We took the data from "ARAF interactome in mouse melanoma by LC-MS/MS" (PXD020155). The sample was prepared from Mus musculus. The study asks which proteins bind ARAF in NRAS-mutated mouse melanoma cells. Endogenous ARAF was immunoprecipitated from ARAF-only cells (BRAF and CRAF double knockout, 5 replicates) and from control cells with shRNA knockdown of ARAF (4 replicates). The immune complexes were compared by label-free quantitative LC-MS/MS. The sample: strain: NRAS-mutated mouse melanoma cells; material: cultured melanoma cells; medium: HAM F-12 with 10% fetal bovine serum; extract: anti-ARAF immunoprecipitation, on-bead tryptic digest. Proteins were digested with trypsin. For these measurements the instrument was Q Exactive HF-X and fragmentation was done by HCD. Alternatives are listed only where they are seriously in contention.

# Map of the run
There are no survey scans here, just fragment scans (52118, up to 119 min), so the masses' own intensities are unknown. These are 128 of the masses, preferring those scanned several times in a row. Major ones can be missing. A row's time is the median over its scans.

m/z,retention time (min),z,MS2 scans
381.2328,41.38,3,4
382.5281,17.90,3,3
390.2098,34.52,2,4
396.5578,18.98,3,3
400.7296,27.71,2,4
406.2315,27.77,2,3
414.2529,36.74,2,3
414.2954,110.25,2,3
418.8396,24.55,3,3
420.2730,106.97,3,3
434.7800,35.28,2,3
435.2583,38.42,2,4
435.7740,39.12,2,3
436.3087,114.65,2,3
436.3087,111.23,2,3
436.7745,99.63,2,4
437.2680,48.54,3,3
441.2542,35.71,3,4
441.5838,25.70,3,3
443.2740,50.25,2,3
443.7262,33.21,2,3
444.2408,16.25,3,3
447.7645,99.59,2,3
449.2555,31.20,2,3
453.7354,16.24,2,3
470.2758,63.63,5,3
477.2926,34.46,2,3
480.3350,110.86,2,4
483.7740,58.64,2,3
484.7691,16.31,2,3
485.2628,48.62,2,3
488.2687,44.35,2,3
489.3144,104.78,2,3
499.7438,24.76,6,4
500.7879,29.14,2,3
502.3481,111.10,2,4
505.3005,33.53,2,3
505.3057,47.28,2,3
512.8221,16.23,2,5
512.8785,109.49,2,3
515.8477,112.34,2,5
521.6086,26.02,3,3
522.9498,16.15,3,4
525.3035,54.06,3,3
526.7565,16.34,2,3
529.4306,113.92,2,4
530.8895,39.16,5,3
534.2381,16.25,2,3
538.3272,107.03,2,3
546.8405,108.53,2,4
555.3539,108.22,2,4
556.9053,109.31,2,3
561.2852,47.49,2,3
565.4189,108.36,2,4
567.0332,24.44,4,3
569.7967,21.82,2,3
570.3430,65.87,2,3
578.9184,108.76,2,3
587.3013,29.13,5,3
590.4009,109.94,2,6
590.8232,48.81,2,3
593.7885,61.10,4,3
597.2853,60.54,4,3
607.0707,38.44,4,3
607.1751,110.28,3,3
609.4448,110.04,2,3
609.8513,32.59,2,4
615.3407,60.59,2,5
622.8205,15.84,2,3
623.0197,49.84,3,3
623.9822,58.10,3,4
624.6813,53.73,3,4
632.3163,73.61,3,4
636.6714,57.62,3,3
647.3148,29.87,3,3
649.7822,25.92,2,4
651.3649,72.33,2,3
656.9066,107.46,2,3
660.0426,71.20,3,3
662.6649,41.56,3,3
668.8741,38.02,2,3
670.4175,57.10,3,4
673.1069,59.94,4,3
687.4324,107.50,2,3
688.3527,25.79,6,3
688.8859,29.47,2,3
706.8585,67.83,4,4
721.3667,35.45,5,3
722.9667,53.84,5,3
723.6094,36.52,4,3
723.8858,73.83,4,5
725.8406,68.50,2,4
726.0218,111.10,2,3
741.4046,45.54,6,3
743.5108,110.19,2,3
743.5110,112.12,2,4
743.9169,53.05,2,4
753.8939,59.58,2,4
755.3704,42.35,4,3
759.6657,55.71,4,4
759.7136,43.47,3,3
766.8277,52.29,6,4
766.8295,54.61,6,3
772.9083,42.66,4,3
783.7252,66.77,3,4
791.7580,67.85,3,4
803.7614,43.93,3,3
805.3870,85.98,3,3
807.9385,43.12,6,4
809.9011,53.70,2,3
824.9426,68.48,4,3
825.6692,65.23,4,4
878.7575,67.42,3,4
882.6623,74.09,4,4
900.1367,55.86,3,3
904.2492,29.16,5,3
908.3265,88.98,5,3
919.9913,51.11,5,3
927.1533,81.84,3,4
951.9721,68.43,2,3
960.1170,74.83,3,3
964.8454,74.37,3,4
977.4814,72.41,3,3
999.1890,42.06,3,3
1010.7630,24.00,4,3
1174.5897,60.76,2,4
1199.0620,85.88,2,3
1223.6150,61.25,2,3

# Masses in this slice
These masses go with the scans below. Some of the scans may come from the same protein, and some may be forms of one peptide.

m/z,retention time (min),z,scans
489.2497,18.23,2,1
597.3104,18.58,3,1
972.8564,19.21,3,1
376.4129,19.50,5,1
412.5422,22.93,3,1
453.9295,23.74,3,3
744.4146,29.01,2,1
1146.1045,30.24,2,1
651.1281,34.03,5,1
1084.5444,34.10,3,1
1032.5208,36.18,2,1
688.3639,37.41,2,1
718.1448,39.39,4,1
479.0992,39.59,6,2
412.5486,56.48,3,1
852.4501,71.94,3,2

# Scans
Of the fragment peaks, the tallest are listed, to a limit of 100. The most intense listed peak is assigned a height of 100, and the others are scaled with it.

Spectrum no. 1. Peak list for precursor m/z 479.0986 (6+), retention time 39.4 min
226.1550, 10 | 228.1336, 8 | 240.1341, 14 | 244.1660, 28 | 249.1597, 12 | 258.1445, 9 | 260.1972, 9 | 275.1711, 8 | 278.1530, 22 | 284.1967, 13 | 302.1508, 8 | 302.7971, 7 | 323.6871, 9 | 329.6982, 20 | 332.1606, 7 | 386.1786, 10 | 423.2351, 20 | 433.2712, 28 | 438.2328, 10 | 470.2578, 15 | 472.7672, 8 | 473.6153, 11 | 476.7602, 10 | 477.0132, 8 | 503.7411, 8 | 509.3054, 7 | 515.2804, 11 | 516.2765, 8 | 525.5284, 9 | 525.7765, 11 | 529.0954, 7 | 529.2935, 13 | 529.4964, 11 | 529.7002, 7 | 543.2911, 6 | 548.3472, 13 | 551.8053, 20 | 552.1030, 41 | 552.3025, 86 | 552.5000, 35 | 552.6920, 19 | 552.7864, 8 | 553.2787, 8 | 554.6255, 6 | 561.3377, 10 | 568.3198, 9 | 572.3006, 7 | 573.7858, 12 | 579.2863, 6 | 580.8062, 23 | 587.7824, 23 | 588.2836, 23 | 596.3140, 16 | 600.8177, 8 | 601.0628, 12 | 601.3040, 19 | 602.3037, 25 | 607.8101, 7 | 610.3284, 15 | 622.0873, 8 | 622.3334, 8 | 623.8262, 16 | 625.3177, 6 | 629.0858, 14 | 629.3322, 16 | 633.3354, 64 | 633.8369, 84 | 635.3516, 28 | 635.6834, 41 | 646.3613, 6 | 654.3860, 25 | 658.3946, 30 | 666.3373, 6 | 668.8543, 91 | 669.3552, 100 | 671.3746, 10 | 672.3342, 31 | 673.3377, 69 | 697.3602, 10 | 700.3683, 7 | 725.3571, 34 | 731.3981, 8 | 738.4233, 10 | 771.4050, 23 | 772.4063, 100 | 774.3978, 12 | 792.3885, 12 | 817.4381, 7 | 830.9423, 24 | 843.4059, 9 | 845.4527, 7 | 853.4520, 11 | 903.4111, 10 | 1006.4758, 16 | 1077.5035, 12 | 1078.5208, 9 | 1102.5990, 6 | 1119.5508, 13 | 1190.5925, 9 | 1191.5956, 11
Sequence: IDNRPLEKPYIREEDKSKPGFLPK - tentative, 60%; alternatively something unlisted - tentative, 40%
Peak assignments: 244.1660 = y2, 561.3377 = y5, 658.3946 = y6, 329.6982 = y6²⁺, 635.3516 = y16³⁺, 596.3140 = b5, 226.1550 = y2-H2O, 579.2863 = b5-NH3, 568.3198 = a5, 635.6834 = y16³⁺ isotope
Looks chimeric with: ALVAYYQK [z=2] - 275.1711 = y2, 284.1967 = b3, 438.2328 = y3, 672.3342 = y5, 771.4050 = y6

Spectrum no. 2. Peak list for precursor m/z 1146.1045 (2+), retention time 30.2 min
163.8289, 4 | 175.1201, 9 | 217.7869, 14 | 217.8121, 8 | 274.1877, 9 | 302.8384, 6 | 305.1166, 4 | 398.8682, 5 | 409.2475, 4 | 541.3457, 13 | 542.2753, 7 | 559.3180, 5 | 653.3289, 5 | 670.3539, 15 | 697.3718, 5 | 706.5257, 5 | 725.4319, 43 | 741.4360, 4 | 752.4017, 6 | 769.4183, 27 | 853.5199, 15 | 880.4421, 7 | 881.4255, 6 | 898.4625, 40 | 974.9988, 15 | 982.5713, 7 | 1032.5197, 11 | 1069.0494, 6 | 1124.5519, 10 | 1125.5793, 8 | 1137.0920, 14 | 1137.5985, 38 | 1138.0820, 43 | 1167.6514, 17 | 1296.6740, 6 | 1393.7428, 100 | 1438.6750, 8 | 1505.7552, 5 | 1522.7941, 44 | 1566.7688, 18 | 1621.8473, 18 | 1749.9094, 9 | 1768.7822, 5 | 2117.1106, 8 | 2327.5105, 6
Sequence: VKDAQQVEPEGQEKPSPAVVR - confident, 99%
Peak assignments: 175.1201 = y1, 274.1877 = y2, 541.3457 = y5, 725.4319 = y7, 853.5199 = y8, 982.5713 = y9, 1167.6514 = y11, 1296.6740 = y12, 1393.7428 = y13, 697.3718 = y13²⁺, 1522.7941 = y14, 1621.8473 = y15, 1749.9094 = y16, 974.9988 = y18²⁺, 1032.5197 = y19²⁺, 670.3539 = b6, 769.4183 = b7, 898.4625 = b8, 1124.5519 = b10, 1438.6750 = b13, 1566.7688 = b14, 2117.1106 = b20, 1505.7552 = y14-NH3, 653.3289 = b6-NH3, 752.4017 = b7-NH3, 880.4421 = b8-H2O, 881.4255 = b8-NH3, 1137.0920 = p-H2O²⁺, 1137.5985 = p-NH3²⁺

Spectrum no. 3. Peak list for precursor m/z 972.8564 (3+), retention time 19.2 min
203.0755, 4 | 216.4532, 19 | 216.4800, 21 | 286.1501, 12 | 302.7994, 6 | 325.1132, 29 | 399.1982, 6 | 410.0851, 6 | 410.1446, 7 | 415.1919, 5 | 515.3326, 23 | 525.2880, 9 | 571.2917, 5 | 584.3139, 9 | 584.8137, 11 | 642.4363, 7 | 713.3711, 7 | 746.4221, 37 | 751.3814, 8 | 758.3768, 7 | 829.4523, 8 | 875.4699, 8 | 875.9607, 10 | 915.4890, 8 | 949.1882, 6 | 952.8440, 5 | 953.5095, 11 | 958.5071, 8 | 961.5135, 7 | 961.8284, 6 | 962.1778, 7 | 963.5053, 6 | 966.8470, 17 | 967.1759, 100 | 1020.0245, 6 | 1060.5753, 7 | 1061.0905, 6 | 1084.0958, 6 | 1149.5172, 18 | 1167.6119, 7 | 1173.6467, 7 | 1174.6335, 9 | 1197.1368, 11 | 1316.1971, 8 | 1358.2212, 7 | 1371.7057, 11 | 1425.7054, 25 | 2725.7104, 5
Sequence: REERPENKKPVKPQSSFKPENHVR - fairly confident, 90%
Peak assignments: 525.2880 = y4, 751.3814 = y6, 1425.7054 = y12, 713.3711 = y12²⁺, 875.4699 = y15²⁺, 1060.5753 = y18²⁺, 1173.6467 = y20²⁺, 1316.1971 = y22²⁺, 286.1501 = b2, 415.1919 = b3, 571.2917 = b4, 399.1982 = b6²⁺, 1167.6119 = b9, 584.3139 = b9²⁺, 746.4221 = b12²⁺, 1371.7057 = b23²⁺, 966.8470 = p-H2O³⁺, 967.1759 = p-NH3³⁺, 584.8137 = b9²⁺ isotope

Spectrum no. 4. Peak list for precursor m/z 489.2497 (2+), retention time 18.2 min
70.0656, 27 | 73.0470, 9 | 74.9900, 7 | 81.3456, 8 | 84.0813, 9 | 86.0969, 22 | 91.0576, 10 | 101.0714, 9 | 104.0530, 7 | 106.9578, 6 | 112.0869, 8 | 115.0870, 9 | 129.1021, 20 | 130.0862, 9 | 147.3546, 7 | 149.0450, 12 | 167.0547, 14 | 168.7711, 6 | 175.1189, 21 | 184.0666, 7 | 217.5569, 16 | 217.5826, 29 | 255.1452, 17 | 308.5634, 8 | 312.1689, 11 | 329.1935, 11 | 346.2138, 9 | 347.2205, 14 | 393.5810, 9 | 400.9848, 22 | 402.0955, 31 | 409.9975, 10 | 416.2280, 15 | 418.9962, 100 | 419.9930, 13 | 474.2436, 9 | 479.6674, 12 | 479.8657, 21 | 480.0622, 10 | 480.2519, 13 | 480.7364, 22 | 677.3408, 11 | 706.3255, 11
Sequence: SGRNFSGPR - confident, 99%
Peak assignments: 175.1189 = y1, 329.1935 = y3, 416.2280 = y4, 677.3408 = y6, 706.3255 = b7, 255.1452 = y2-NH3, 312.1689 = y3-NH3, 480.2519 = p-H2O²⁺, 480.7364 = p-NH3²⁺, 70.0656 = immonium P, 112.0869 = immonium R-NH3

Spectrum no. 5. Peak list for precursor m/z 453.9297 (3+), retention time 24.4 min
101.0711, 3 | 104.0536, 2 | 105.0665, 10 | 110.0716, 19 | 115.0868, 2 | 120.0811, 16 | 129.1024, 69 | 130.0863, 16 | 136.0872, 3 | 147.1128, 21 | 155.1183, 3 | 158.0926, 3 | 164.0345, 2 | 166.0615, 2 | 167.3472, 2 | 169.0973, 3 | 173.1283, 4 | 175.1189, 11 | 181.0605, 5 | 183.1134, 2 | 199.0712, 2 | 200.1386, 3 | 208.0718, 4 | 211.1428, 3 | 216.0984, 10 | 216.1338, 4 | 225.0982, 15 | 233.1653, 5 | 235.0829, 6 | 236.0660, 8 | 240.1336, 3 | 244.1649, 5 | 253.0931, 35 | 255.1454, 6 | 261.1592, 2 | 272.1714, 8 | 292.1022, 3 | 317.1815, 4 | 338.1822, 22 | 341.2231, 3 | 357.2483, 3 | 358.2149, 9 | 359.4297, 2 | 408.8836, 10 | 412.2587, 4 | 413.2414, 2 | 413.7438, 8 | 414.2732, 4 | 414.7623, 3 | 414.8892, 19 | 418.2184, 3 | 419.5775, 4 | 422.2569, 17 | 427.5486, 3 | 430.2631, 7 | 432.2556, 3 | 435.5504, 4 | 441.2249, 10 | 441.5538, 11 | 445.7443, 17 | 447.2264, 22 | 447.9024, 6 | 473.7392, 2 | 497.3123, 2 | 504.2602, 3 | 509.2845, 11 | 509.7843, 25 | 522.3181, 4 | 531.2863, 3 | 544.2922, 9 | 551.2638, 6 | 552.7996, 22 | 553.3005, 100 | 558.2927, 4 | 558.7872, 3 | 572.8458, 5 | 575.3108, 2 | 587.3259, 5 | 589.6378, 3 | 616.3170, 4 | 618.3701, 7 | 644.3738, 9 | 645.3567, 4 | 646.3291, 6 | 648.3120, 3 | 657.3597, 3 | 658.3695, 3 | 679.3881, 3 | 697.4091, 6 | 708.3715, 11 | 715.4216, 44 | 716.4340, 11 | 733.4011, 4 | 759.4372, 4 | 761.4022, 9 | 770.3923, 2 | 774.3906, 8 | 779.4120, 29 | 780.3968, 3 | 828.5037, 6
Sequence: SQTSKLPPRFAK - confident, 99%
Peak assignments: 147.1128 = y1, 183.1134 = y3²⁺, 261.1592 = y4²⁺, 618.3701 = y5, 715.4216 = y6, 358.2149 = y6²⁺, 828.5037 = y7, 414.7623 = y7²⁺, 522.3181 = y9²⁺, 572.8458 = y10²⁺, 216.0984 = b2, 645.3567 = b6, 129.1024 = y1-H2O, 130.0863 = y1-NH3, 200.1386 = y2-H2O, 199.0712 = b2-NH3, 101.0711 = immonium Q, 120.0811 = immonium F

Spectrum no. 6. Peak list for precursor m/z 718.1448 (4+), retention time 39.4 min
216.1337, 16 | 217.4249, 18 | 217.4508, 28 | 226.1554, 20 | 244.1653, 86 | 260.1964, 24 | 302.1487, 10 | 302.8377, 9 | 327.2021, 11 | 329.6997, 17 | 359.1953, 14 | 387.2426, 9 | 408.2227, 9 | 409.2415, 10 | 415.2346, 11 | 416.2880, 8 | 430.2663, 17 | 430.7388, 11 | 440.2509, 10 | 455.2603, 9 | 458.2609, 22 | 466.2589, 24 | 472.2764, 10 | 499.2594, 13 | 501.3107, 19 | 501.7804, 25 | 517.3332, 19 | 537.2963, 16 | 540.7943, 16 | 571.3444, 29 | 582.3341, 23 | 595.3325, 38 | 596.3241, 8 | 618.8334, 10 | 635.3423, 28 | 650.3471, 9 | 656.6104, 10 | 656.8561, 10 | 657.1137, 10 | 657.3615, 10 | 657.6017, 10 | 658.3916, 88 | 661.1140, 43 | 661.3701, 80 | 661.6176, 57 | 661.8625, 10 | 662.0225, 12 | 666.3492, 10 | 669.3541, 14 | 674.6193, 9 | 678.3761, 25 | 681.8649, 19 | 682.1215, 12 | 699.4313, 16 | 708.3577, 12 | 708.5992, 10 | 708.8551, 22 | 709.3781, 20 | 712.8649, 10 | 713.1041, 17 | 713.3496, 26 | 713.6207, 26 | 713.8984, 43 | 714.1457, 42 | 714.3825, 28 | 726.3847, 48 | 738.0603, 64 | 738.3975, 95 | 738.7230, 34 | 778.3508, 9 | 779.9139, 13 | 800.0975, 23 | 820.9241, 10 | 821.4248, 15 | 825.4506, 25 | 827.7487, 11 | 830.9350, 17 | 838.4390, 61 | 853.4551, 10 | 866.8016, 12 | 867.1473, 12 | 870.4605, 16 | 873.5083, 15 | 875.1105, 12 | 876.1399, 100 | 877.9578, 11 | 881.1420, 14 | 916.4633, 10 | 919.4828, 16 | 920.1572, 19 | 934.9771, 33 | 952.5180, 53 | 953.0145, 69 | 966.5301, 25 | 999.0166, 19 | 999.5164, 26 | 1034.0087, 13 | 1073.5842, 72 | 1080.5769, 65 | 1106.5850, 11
Sequence: IDNRPLEKPYIREEDKSKPGFLPK - fairly confident, 90%
Peak assignments: 244.1653 = y2, 658.3916 = y6, 329.6997 = y6²⁺, 873.5083 = y8, 501.3107 = y9²⁺, 952.5180 = y16²⁺, 635.3423 = y16³⁺, 881.1420 = y22³⁺, 661.1140 = y22⁴⁺, 919.4828 = y23³⁺, 499.2594 = b4, 596.3241 = b5, 838.4390 = b7, 966.5301 = b8, 934.9771 = b15²⁺, 999.0166 = b16²⁺, 666.3492 = b16³⁺, 1106.5850 = b18²⁺, 738.0603 = b18³⁺, 876.1399 = b22³⁺, 226.1554 = y2-H2O, 821.4248 = b7-NH3, 661.3701 = b11-H2O²⁺, 661.8625 = b11-NH3²⁺, 1034.0087 = b17-NH3²⁺, 713.8984 = p-NH3⁴⁺, 302.1487 = int. PGF, 415.2346 = int. PGFL, 714.1457 = p-NH3⁴⁺ isotope, 738.3975 = b18³⁺ isotope, 953.0145 = y16²⁺ isotope, 999.5164 = b16²⁺ isotope

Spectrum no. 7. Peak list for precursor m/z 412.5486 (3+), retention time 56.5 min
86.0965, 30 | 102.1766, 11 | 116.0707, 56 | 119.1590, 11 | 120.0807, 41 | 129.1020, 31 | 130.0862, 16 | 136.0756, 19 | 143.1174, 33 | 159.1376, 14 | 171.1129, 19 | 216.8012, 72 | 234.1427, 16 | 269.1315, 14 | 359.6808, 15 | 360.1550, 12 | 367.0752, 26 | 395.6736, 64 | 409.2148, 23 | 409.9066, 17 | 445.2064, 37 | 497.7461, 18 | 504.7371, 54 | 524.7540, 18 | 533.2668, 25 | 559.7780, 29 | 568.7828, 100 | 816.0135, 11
Sequence: VAAPAVLNDISK with a calcium ion in place of two protons (+37.947 Da) (unlocalised) - tentative, 40%; alternatively something unlisted - tentative, 60%
Peak assignments: 234.1427 = y2, 497.7461 = y9²⁺, 533.2668 = y10²⁺, 568.7828 = y11²⁺, 171.1129 = b2, 129.1020 = y1-H2O, 130.0862 = y1-NH3, 524.7540 = y10-NH3²⁺, 559.7780 = y11-H2O²⁺, 143.1174 = a2, 86.0965 = immonium L/I

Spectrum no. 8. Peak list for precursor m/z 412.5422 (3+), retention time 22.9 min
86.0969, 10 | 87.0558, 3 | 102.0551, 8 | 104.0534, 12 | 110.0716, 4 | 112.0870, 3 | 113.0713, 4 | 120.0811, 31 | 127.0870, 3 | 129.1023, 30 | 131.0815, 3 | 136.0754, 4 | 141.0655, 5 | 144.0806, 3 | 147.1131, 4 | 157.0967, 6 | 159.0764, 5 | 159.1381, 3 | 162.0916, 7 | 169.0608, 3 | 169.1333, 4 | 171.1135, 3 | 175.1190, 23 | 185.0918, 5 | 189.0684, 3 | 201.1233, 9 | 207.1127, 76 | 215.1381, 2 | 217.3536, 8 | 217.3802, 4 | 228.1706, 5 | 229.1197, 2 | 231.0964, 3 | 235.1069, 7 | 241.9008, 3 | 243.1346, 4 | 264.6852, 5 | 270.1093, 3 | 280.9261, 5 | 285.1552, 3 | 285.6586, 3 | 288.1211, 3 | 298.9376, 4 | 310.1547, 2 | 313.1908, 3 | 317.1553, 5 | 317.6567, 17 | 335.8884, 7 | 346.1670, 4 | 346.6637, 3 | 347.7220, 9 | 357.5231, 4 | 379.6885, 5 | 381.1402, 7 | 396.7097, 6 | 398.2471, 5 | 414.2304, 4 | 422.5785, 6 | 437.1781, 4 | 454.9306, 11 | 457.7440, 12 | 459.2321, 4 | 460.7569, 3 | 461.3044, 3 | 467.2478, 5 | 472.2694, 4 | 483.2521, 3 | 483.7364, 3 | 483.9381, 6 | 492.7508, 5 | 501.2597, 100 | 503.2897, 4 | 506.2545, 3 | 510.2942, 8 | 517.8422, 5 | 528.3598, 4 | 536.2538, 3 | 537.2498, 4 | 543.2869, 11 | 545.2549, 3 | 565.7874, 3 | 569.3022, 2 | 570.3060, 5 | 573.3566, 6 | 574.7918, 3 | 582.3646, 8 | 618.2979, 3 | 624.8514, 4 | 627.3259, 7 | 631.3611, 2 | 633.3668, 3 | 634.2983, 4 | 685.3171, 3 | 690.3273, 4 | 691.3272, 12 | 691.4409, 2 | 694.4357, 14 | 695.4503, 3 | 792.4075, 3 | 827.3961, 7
Sequence: SFSSQRPGVDR - confident, 99%
Peak assignments: 175.1190 = y1, 543.2869 = y5, 414.2304 = y7²⁺, 457.7440 = y8²⁺, 501.2597 = y9²⁺, 574.7918 = y10²⁺, 235.1069 = b2, 492.7508 = y9-NH3²⁺, 565.7874 = y10-H2O²⁺, 207.1127 = a2, 459.2321 = int. SSQR, 112.0870 = immonium R-NH3, 120.0811 = immonium F

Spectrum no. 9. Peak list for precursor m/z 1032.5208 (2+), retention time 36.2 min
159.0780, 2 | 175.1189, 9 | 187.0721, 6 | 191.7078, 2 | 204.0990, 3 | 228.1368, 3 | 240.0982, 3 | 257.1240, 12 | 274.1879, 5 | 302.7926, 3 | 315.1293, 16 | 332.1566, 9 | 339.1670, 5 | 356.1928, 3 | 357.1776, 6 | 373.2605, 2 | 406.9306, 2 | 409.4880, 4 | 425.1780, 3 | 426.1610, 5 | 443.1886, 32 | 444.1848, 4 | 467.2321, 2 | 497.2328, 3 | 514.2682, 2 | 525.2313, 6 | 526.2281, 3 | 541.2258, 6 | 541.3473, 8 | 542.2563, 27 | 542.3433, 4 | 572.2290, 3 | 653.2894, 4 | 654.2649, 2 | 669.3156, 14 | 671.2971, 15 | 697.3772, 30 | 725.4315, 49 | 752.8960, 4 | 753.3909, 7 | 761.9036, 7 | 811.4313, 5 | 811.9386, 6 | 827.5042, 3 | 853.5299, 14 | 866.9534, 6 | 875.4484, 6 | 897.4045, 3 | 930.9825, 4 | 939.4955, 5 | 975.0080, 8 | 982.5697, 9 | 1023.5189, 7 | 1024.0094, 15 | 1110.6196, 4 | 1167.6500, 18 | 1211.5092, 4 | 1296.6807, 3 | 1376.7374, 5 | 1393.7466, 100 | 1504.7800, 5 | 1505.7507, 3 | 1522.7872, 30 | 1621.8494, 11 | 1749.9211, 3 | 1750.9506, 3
Compared with scan 2, this peptide measures about 227.17 Da lighter. The peaks in common include scan 2's y11, y12, y13, y13²⁺, y14, y15, y16 and y18²⁺. Shifted by that mass: scan 2's b6 to 443.1886 (b4 here), b7 to 542.2563 (b5 here), b8 to 671.2971 (b6 here), b10 to 897.4045 (b8 here), b13 to 1211.5092 (b11 here).
Sequence: DAQQVEPEGQEKPSPAVVR - confident, 99%
Peak assignments: 175.1189 = y1, 274.1879 = y2, 373.2605 = y3, 541.3473 = y5, 725.4315 = y7, 853.5299 = y8, 982.5697 = y9, 1110.6196 = y10, 1167.6500 = y11, 1296.6807 = y12, 1393.7466 = y13, 697.3772 = y13²⁺, 1522.7872 = y14, 761.9036 = y14²⁺, 1621.8494 = y15, 811.4313 = y15²⁺, 1749.9211 = y16, 875.4484 = y16²⁺, 939.4955 = y17²⁺, 975.0080 = y18²⁺, 187.0721 = b2, 315.1293 = b3, 443.1886 = b4, 542.2563 = b5, 671.2971 = b6, 897.4045 = b8, 1211.5092 = b11, 1376.7374 = y13-NH3, 1504.7800 = y14-H2O, 1505.7507 = y14-NH3, 752.8960 = y14-H2O²⁺, 753.3909 = y14-NH3²⁺, 866.9534 = y16-NH3²⁺, 930.9825 = y17-NH3²⁺, 425.1780 = b4-H2O, 426.1610 = b4-NH3, 525.2313 = b5-NH3, 653.2894 = b6-H2O, 654.2649 = b6-NH3, 159.0780 = a2, 1023.5189 = p-H2O²⁺, 1024.0094 = p-NH3²⁺, 228.1368 = int. QV, 257.1240 = int. QQ, 339.1670 = int. QVE-H2O, 356.1928 = int. QQV, 357.1776 = int. QVE, 541.2258 = int. PEGQE, 811.9386 = y15²⁺ isotope

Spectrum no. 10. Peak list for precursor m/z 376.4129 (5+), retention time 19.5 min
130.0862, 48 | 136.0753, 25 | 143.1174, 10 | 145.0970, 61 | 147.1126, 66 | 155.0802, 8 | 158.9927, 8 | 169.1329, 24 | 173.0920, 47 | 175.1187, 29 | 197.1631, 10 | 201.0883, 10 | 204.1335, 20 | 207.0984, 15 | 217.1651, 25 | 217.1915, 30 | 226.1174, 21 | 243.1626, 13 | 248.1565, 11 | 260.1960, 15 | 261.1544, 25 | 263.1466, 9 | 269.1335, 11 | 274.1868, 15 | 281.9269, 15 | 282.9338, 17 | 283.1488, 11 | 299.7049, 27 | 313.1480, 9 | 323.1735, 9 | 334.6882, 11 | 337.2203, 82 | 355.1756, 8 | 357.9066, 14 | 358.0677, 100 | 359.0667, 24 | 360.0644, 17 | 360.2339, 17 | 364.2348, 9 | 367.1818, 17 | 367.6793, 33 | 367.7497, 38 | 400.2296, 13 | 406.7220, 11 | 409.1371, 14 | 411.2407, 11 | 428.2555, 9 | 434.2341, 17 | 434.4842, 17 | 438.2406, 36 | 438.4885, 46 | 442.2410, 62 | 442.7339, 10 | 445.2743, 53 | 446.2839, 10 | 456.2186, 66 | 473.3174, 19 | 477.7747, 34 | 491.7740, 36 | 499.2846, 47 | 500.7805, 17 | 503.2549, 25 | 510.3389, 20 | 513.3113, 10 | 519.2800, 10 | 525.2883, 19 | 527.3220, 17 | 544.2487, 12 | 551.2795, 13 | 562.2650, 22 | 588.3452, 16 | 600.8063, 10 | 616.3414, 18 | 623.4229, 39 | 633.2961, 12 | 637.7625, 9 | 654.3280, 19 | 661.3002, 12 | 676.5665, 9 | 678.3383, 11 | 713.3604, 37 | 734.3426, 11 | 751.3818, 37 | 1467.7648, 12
Compared with scan 3, this peptide measures about 1038.52 Da lighter. Recurring here: that scan's y4, y6 and y12²⁺.
Sequence: KPVKPQSSFKPENHVR - fairly confident, 90%
Peak assignments: 175.1187 = y1, 274.1868 = y2, 411.2407 = y3, 525.2883 = y4, 263.1466 = y4²⁺, 654.3280 = y5, 751.3818 = y6, 600.8063 = y10²⁺, 713.3604 = y12²⁺, 367.6793 = y6-NH3²⁺, 491.7740 = b9-NH3²⁺

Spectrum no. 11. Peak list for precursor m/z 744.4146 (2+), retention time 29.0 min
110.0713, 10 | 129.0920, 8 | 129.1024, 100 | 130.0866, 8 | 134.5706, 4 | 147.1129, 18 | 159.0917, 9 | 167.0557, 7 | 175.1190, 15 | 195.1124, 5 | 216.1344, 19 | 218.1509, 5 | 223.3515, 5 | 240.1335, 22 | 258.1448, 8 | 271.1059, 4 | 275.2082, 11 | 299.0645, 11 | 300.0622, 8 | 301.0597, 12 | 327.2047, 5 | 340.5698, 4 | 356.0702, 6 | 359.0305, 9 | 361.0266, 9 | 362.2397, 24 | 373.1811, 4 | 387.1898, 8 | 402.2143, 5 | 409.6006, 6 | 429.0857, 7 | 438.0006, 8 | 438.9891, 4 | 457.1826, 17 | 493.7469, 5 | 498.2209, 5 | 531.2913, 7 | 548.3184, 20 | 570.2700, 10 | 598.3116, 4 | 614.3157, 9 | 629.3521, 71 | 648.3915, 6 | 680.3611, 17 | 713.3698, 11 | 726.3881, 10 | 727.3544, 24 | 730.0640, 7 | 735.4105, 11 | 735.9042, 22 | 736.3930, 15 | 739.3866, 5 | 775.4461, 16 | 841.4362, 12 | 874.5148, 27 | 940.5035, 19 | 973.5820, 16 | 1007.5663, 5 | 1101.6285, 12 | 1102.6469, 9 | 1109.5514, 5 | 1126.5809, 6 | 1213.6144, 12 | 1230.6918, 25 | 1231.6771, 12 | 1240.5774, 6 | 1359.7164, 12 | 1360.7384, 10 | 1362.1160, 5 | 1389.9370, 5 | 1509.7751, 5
Sequence: KEEQVVQVWSKK - confident, 99%
Peak assignments: 147.1129 = y1, 275.2082 = y2, 362.2397 = y3, 548.3184 = y4, 775.4461 = y6, 874.5148 = y7, 973.5820 = y8, 1101.6285 = y9, 1230.6918 = y10, 1359.7164 = y11, 680.3611 = y11²⁺, 258.1448 = b2, 387.1898 = b3, 614.3157 = b5, 713.3698 = b6, 841.4362 = b7, 940.5035 = b8, 1126.5809 = b9, 1213.6144 = b10, 129.1024 = y1-H2O, 130.0866 = y1-NH3, 531.2913 = y4-NH3, 240.1335 = b2-H2O, 498.2209 = b4-NH3, 1109.5514 = b9-NH3, 598.3116 = b10-H2O²⁺, 735.4105 = p-H2O²⁺, 735.9042 = p-NH3²⁺, 216.1344 = int. SK, 327.2047 = int. QVV, 402.2143 = int. WSK, 159.0917 = immonium W

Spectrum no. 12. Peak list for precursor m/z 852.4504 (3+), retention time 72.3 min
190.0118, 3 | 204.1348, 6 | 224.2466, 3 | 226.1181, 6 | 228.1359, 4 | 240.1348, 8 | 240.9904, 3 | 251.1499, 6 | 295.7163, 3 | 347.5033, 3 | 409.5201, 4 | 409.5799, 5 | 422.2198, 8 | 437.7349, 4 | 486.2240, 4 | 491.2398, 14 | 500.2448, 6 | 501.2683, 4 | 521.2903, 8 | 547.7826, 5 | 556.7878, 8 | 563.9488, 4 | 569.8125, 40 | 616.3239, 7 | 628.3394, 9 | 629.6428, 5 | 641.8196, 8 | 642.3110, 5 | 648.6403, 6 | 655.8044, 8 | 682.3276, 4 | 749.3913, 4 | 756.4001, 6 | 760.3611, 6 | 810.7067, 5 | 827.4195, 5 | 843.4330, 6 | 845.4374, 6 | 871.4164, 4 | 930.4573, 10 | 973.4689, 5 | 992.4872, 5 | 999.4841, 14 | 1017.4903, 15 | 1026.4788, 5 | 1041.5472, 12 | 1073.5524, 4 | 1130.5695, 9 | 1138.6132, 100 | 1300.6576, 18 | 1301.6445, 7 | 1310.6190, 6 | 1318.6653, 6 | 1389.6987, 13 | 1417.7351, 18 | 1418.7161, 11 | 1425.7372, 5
Sequence: RETIQQSSSLTSVPPTTFSLTFK - fairly confident, 90%
Peak assignments: 1041.5472 = y9, 521.2903 = y9²⁺, 1138.6132 = y10, 569.8125 = y10²⁺, 1425.7372 = y13, 628.3394 = b5, 756.4001 = b6, 843.4330 = b7, 422.2198 = b7²⁺, 930.4573 = b8, 1017.4903 = b9, 1130.5695 = b10, 616.3239 = b11²⁺, 1318.6653 = b12, 1417.7351 = b13, 999.4841 = b9-H2O, 500.2448 = b9-H2O²⁺, 556.7878 = b10-H2O²⁺, 1300.6576 = b12-H2O, 1301.6445 = b12-NH3, 749.3913 = b14-NH3²⁺

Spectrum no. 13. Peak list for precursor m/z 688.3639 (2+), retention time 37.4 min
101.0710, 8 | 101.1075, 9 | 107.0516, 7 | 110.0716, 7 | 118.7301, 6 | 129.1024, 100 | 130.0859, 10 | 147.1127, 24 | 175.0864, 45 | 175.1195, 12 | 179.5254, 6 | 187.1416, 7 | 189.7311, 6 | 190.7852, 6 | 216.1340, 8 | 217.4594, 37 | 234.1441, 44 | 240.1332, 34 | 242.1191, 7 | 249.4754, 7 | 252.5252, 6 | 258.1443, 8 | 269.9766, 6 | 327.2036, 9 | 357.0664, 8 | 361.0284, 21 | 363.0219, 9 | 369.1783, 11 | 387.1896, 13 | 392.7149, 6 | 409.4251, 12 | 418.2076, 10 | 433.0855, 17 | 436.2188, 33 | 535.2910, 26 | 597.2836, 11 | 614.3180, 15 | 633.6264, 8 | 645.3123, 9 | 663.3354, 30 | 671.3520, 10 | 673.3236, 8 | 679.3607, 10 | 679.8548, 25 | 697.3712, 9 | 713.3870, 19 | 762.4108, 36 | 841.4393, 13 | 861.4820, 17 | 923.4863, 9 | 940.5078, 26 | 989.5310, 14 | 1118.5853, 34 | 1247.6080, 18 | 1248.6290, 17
Compared with scan 11, this peptide measures about 112.10 Da lighter. The peaks in common include that scan's b2, b3, b5, b7, b8 and y1. Shifted by that mass: that scan's y4 to 436.2188 (y3 here), y6 to 663.3354 (y5 here), y7 to 762.4108 (y6 here), y8 to 861.4820 (y7 here), y9 to 989.5310 (y8 here).
Sequence: KEEQVVQVW[+15.9949]SK - fairly confident, 90%
Peak assignments: 147.1127 = y1, 234.1441 = y2, 436.2188 = y3, 535.2910 = y4, 663.3354 = y5, 762.4108 = y6, 861.4820 = y7, 989.5310 = y8, 1118.5853 = y9, 1247.6080 = y10, 258.1443 = b2, 387.1896 = b3, 614.3180 = b5, 713.3870 = b6, 841.4393 = b7, 940.5078 = b8, 129.1024 = y1-H2O, 130.0859 = y1-NH3, 216.1340 = y2-H2O, 418.2076 = y3-H2O, 240.1332 = b2-H2O, 369.1783 = b3-H2O, 597.2836 = b5-NH3, 923.4863 = b8-NH3, 101.1075 = a1, 679.3607 = p-H2O²⁺, 679.8548 = p-NH3²⁺, 327.2036 = int. QVV, 101.0710 = immonium Q

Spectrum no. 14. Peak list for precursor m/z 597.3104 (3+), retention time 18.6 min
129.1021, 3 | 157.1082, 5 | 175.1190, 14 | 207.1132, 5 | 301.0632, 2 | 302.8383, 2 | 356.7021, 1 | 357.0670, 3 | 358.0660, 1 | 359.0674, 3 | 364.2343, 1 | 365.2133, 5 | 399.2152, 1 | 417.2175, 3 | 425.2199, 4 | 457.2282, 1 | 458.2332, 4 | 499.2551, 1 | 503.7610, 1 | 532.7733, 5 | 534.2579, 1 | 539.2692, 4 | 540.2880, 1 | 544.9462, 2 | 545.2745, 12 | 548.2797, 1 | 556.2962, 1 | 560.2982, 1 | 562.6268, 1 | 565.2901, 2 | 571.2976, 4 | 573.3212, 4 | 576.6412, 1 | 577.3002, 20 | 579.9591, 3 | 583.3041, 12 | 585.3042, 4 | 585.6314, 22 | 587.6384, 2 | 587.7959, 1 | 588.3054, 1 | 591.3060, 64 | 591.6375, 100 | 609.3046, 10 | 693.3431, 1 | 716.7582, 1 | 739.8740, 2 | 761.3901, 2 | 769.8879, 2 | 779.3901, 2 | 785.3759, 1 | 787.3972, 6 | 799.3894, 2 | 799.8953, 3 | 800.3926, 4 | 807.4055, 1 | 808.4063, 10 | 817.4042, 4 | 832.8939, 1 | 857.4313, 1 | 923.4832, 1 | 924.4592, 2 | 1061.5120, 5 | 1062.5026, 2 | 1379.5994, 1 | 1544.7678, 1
Sequence: RSFSSQRPGVDRQNR - fairly confident, 90%
Peak assignments: 175.1190 = y1, 417.2175 = y3, 573.3212 = y4, 817.4042 = y14²⁺, 545.2745 = y14³⁺, 425.2199 = b7²⁺, 609.3046 = b11²⁺, 808.4063 = b14²⁺, 157.1082 = y1-H2O, 556.2962 = y4-NH3, 923.4832 = y8-H2O, 924.4592 = y8-NH3, 799.8953 = b14-NH3²⁺, 591.3060 = p-H2O³⁺, 591.6375 = p-NH3³⁺, 800.3926 = b14-NH3²⁺ isotope

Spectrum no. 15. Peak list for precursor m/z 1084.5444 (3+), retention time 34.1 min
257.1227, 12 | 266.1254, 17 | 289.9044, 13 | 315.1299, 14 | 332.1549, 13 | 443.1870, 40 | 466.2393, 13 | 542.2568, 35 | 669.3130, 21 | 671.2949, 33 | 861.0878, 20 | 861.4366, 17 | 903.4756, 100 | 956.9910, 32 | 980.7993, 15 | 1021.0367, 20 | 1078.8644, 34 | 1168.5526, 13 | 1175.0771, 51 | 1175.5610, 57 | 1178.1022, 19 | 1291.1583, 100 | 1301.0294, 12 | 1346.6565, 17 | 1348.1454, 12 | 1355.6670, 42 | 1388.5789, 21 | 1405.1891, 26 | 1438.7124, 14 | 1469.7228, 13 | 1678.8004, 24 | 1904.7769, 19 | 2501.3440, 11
Against scan 9, this peptide measures about 1187.58 Da heavier. Recurring here: that scan's b3, b4, b5 and b6. Moved by the same mass, divided by the ion's charge: that scan's y13²⁺ to 1291.1583 (y24²⁺ here), y14²⁺ to 1355.6670 (y25²⁺ here).
Sequence: DAQQVEPEGQEKPSPAVVRSTDPETAKETK - fairly confident, 90%
Peak assignments: 903.4756 = y8, 956.9910 = y18²⁺, 1021.0367 = y19²⁺, 1178.1022 = y22²⁺, 1291.1583 = y24²⁺, 1355.6670 = y25²⁺, 1405.1891 = y26²⁺, 315.1299 = b3, 443.1870 = b4, 542.2568 = b5, 671.2949 = b6, 1175.0771 = b22²⁺, 1346.6565 = y25-H2O²⁺, 1078.8644 = p-NH3³⁺, 257.1227 = int. QQ, 669.3130 = int. PEGQEK

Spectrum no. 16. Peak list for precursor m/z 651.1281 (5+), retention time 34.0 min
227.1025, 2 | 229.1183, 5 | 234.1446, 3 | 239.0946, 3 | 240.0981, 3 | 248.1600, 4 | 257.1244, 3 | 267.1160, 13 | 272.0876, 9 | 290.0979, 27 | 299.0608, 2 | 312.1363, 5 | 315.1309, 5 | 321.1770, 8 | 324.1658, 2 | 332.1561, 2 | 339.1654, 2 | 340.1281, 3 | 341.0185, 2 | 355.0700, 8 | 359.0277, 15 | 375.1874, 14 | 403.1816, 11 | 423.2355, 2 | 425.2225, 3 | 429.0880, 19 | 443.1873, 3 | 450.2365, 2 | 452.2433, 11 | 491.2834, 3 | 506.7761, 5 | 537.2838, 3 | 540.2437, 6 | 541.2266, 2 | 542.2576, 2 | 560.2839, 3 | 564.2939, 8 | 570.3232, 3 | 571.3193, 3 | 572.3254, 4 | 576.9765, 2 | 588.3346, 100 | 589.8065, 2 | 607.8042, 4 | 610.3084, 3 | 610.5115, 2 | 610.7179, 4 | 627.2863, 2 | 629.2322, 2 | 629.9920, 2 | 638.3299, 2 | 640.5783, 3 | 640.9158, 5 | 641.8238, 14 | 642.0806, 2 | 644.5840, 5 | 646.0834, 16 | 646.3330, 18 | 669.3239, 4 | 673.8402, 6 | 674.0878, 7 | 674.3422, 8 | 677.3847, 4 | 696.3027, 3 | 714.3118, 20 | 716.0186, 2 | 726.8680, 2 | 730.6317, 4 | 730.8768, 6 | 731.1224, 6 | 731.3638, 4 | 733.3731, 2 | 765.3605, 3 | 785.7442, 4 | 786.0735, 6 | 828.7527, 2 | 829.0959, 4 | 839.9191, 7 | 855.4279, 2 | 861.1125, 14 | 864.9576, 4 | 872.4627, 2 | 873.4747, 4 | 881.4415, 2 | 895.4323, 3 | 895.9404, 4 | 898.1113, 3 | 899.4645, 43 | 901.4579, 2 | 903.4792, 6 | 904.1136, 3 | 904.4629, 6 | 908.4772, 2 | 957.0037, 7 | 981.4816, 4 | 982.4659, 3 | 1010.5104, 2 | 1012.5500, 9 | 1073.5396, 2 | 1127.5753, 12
The same neutral mass as scan 15, at another charge and at about the same time. Shared peaks include scan 15's b3, b4, b5, y8 and y18²⁺.
Sequence: DAQQVEPEGQEKPSPAVVRSTDPETAKETK - fairly confident, 90%
Peak assignments: 248.1600 = y2, 677.3847 = y6, 903.4792 = y8, 452.2433 = y8²⁺, 560.2839 = y10²⁺, 864.9576 = y16²⁺, 576.9765 = y16³⁺, 908.4772 = y17²⁺, 957.0037 = y18²⁺, 638.3299 = y18³⁺, 785.7442 = y22³⁺, 828.7527 = y23³⁺, 861.1125 = y24³⁺, 904.1136 = y25³⁺, 315.1309 = b3, 443.1873 = b4, 542.2576 = b5, 895.9404 = b17²⁺, 899.4645 = y17-H2O²⁺, 1012.5500 = y19-NH3²⁺, 786.0735 = y22³⁺ isotope

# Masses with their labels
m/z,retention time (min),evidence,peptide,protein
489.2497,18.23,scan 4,SGRNFSGPR,Prrc2c
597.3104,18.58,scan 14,RSFSSQRPGVDRQNR,Prrc2c
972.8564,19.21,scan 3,REERPENKKPVKPQSSFKPENHVR,Prrc2c
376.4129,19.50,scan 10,KPVKPQSSFKPENHVR,Prrc2c
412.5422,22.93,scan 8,SFSSQRPGVDR,Prrc2c
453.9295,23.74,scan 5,SQTSKLPPRFAK,Prrc2c
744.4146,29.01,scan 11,KEEQVVQVWSKK,Prrc2c
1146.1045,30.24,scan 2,VKDAQQVEPEGQEKPSPAVVR,Prrc2c
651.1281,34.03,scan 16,DAQQVEPEGQEKPSPAVVRSTDPETAKETK,Prrc2c
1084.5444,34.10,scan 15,DAQQVEPEGQEKPSPAVVRSTDPETAKETK,Prrc2c
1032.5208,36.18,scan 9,DAQQVEPEGQEKPSPAVVR,Prrc2c
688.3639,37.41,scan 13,KEEQVVQVW[+15.9949]SK,Prrc2c
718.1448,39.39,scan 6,IDNRPLEKPYIREEDKSKPGFLPK,Prrc2c
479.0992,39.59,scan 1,IDNRPLEKPYIREEDKSKPGFLPK (uncertain),"Prrc2c, if the peptide is right"
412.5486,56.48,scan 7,VAAPAVLNDISK with a calcium ion in place of two protons (+37.947 Da); the site is not settled (only a guess),"Prrc2c, if the peptide is right"
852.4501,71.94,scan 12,RETIQQSSSLTSVPPTTFSLTFK,Prrc2c

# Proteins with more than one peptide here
- Scans 2, 3, 4, 5, 6, 8, 9, 10, 11, 12, 13, 14, 15 and 16: 13 peptides of Protein PRRC2C (Prrc2c, Q3TLH4). These scans cover residues 1262-1309, 1513-1527, 1536-1544, 1674-1685, 1693-1704, 2080-2111 and 2179-2201 of its 2846 residues. Scans 1 and 7 may belong here too.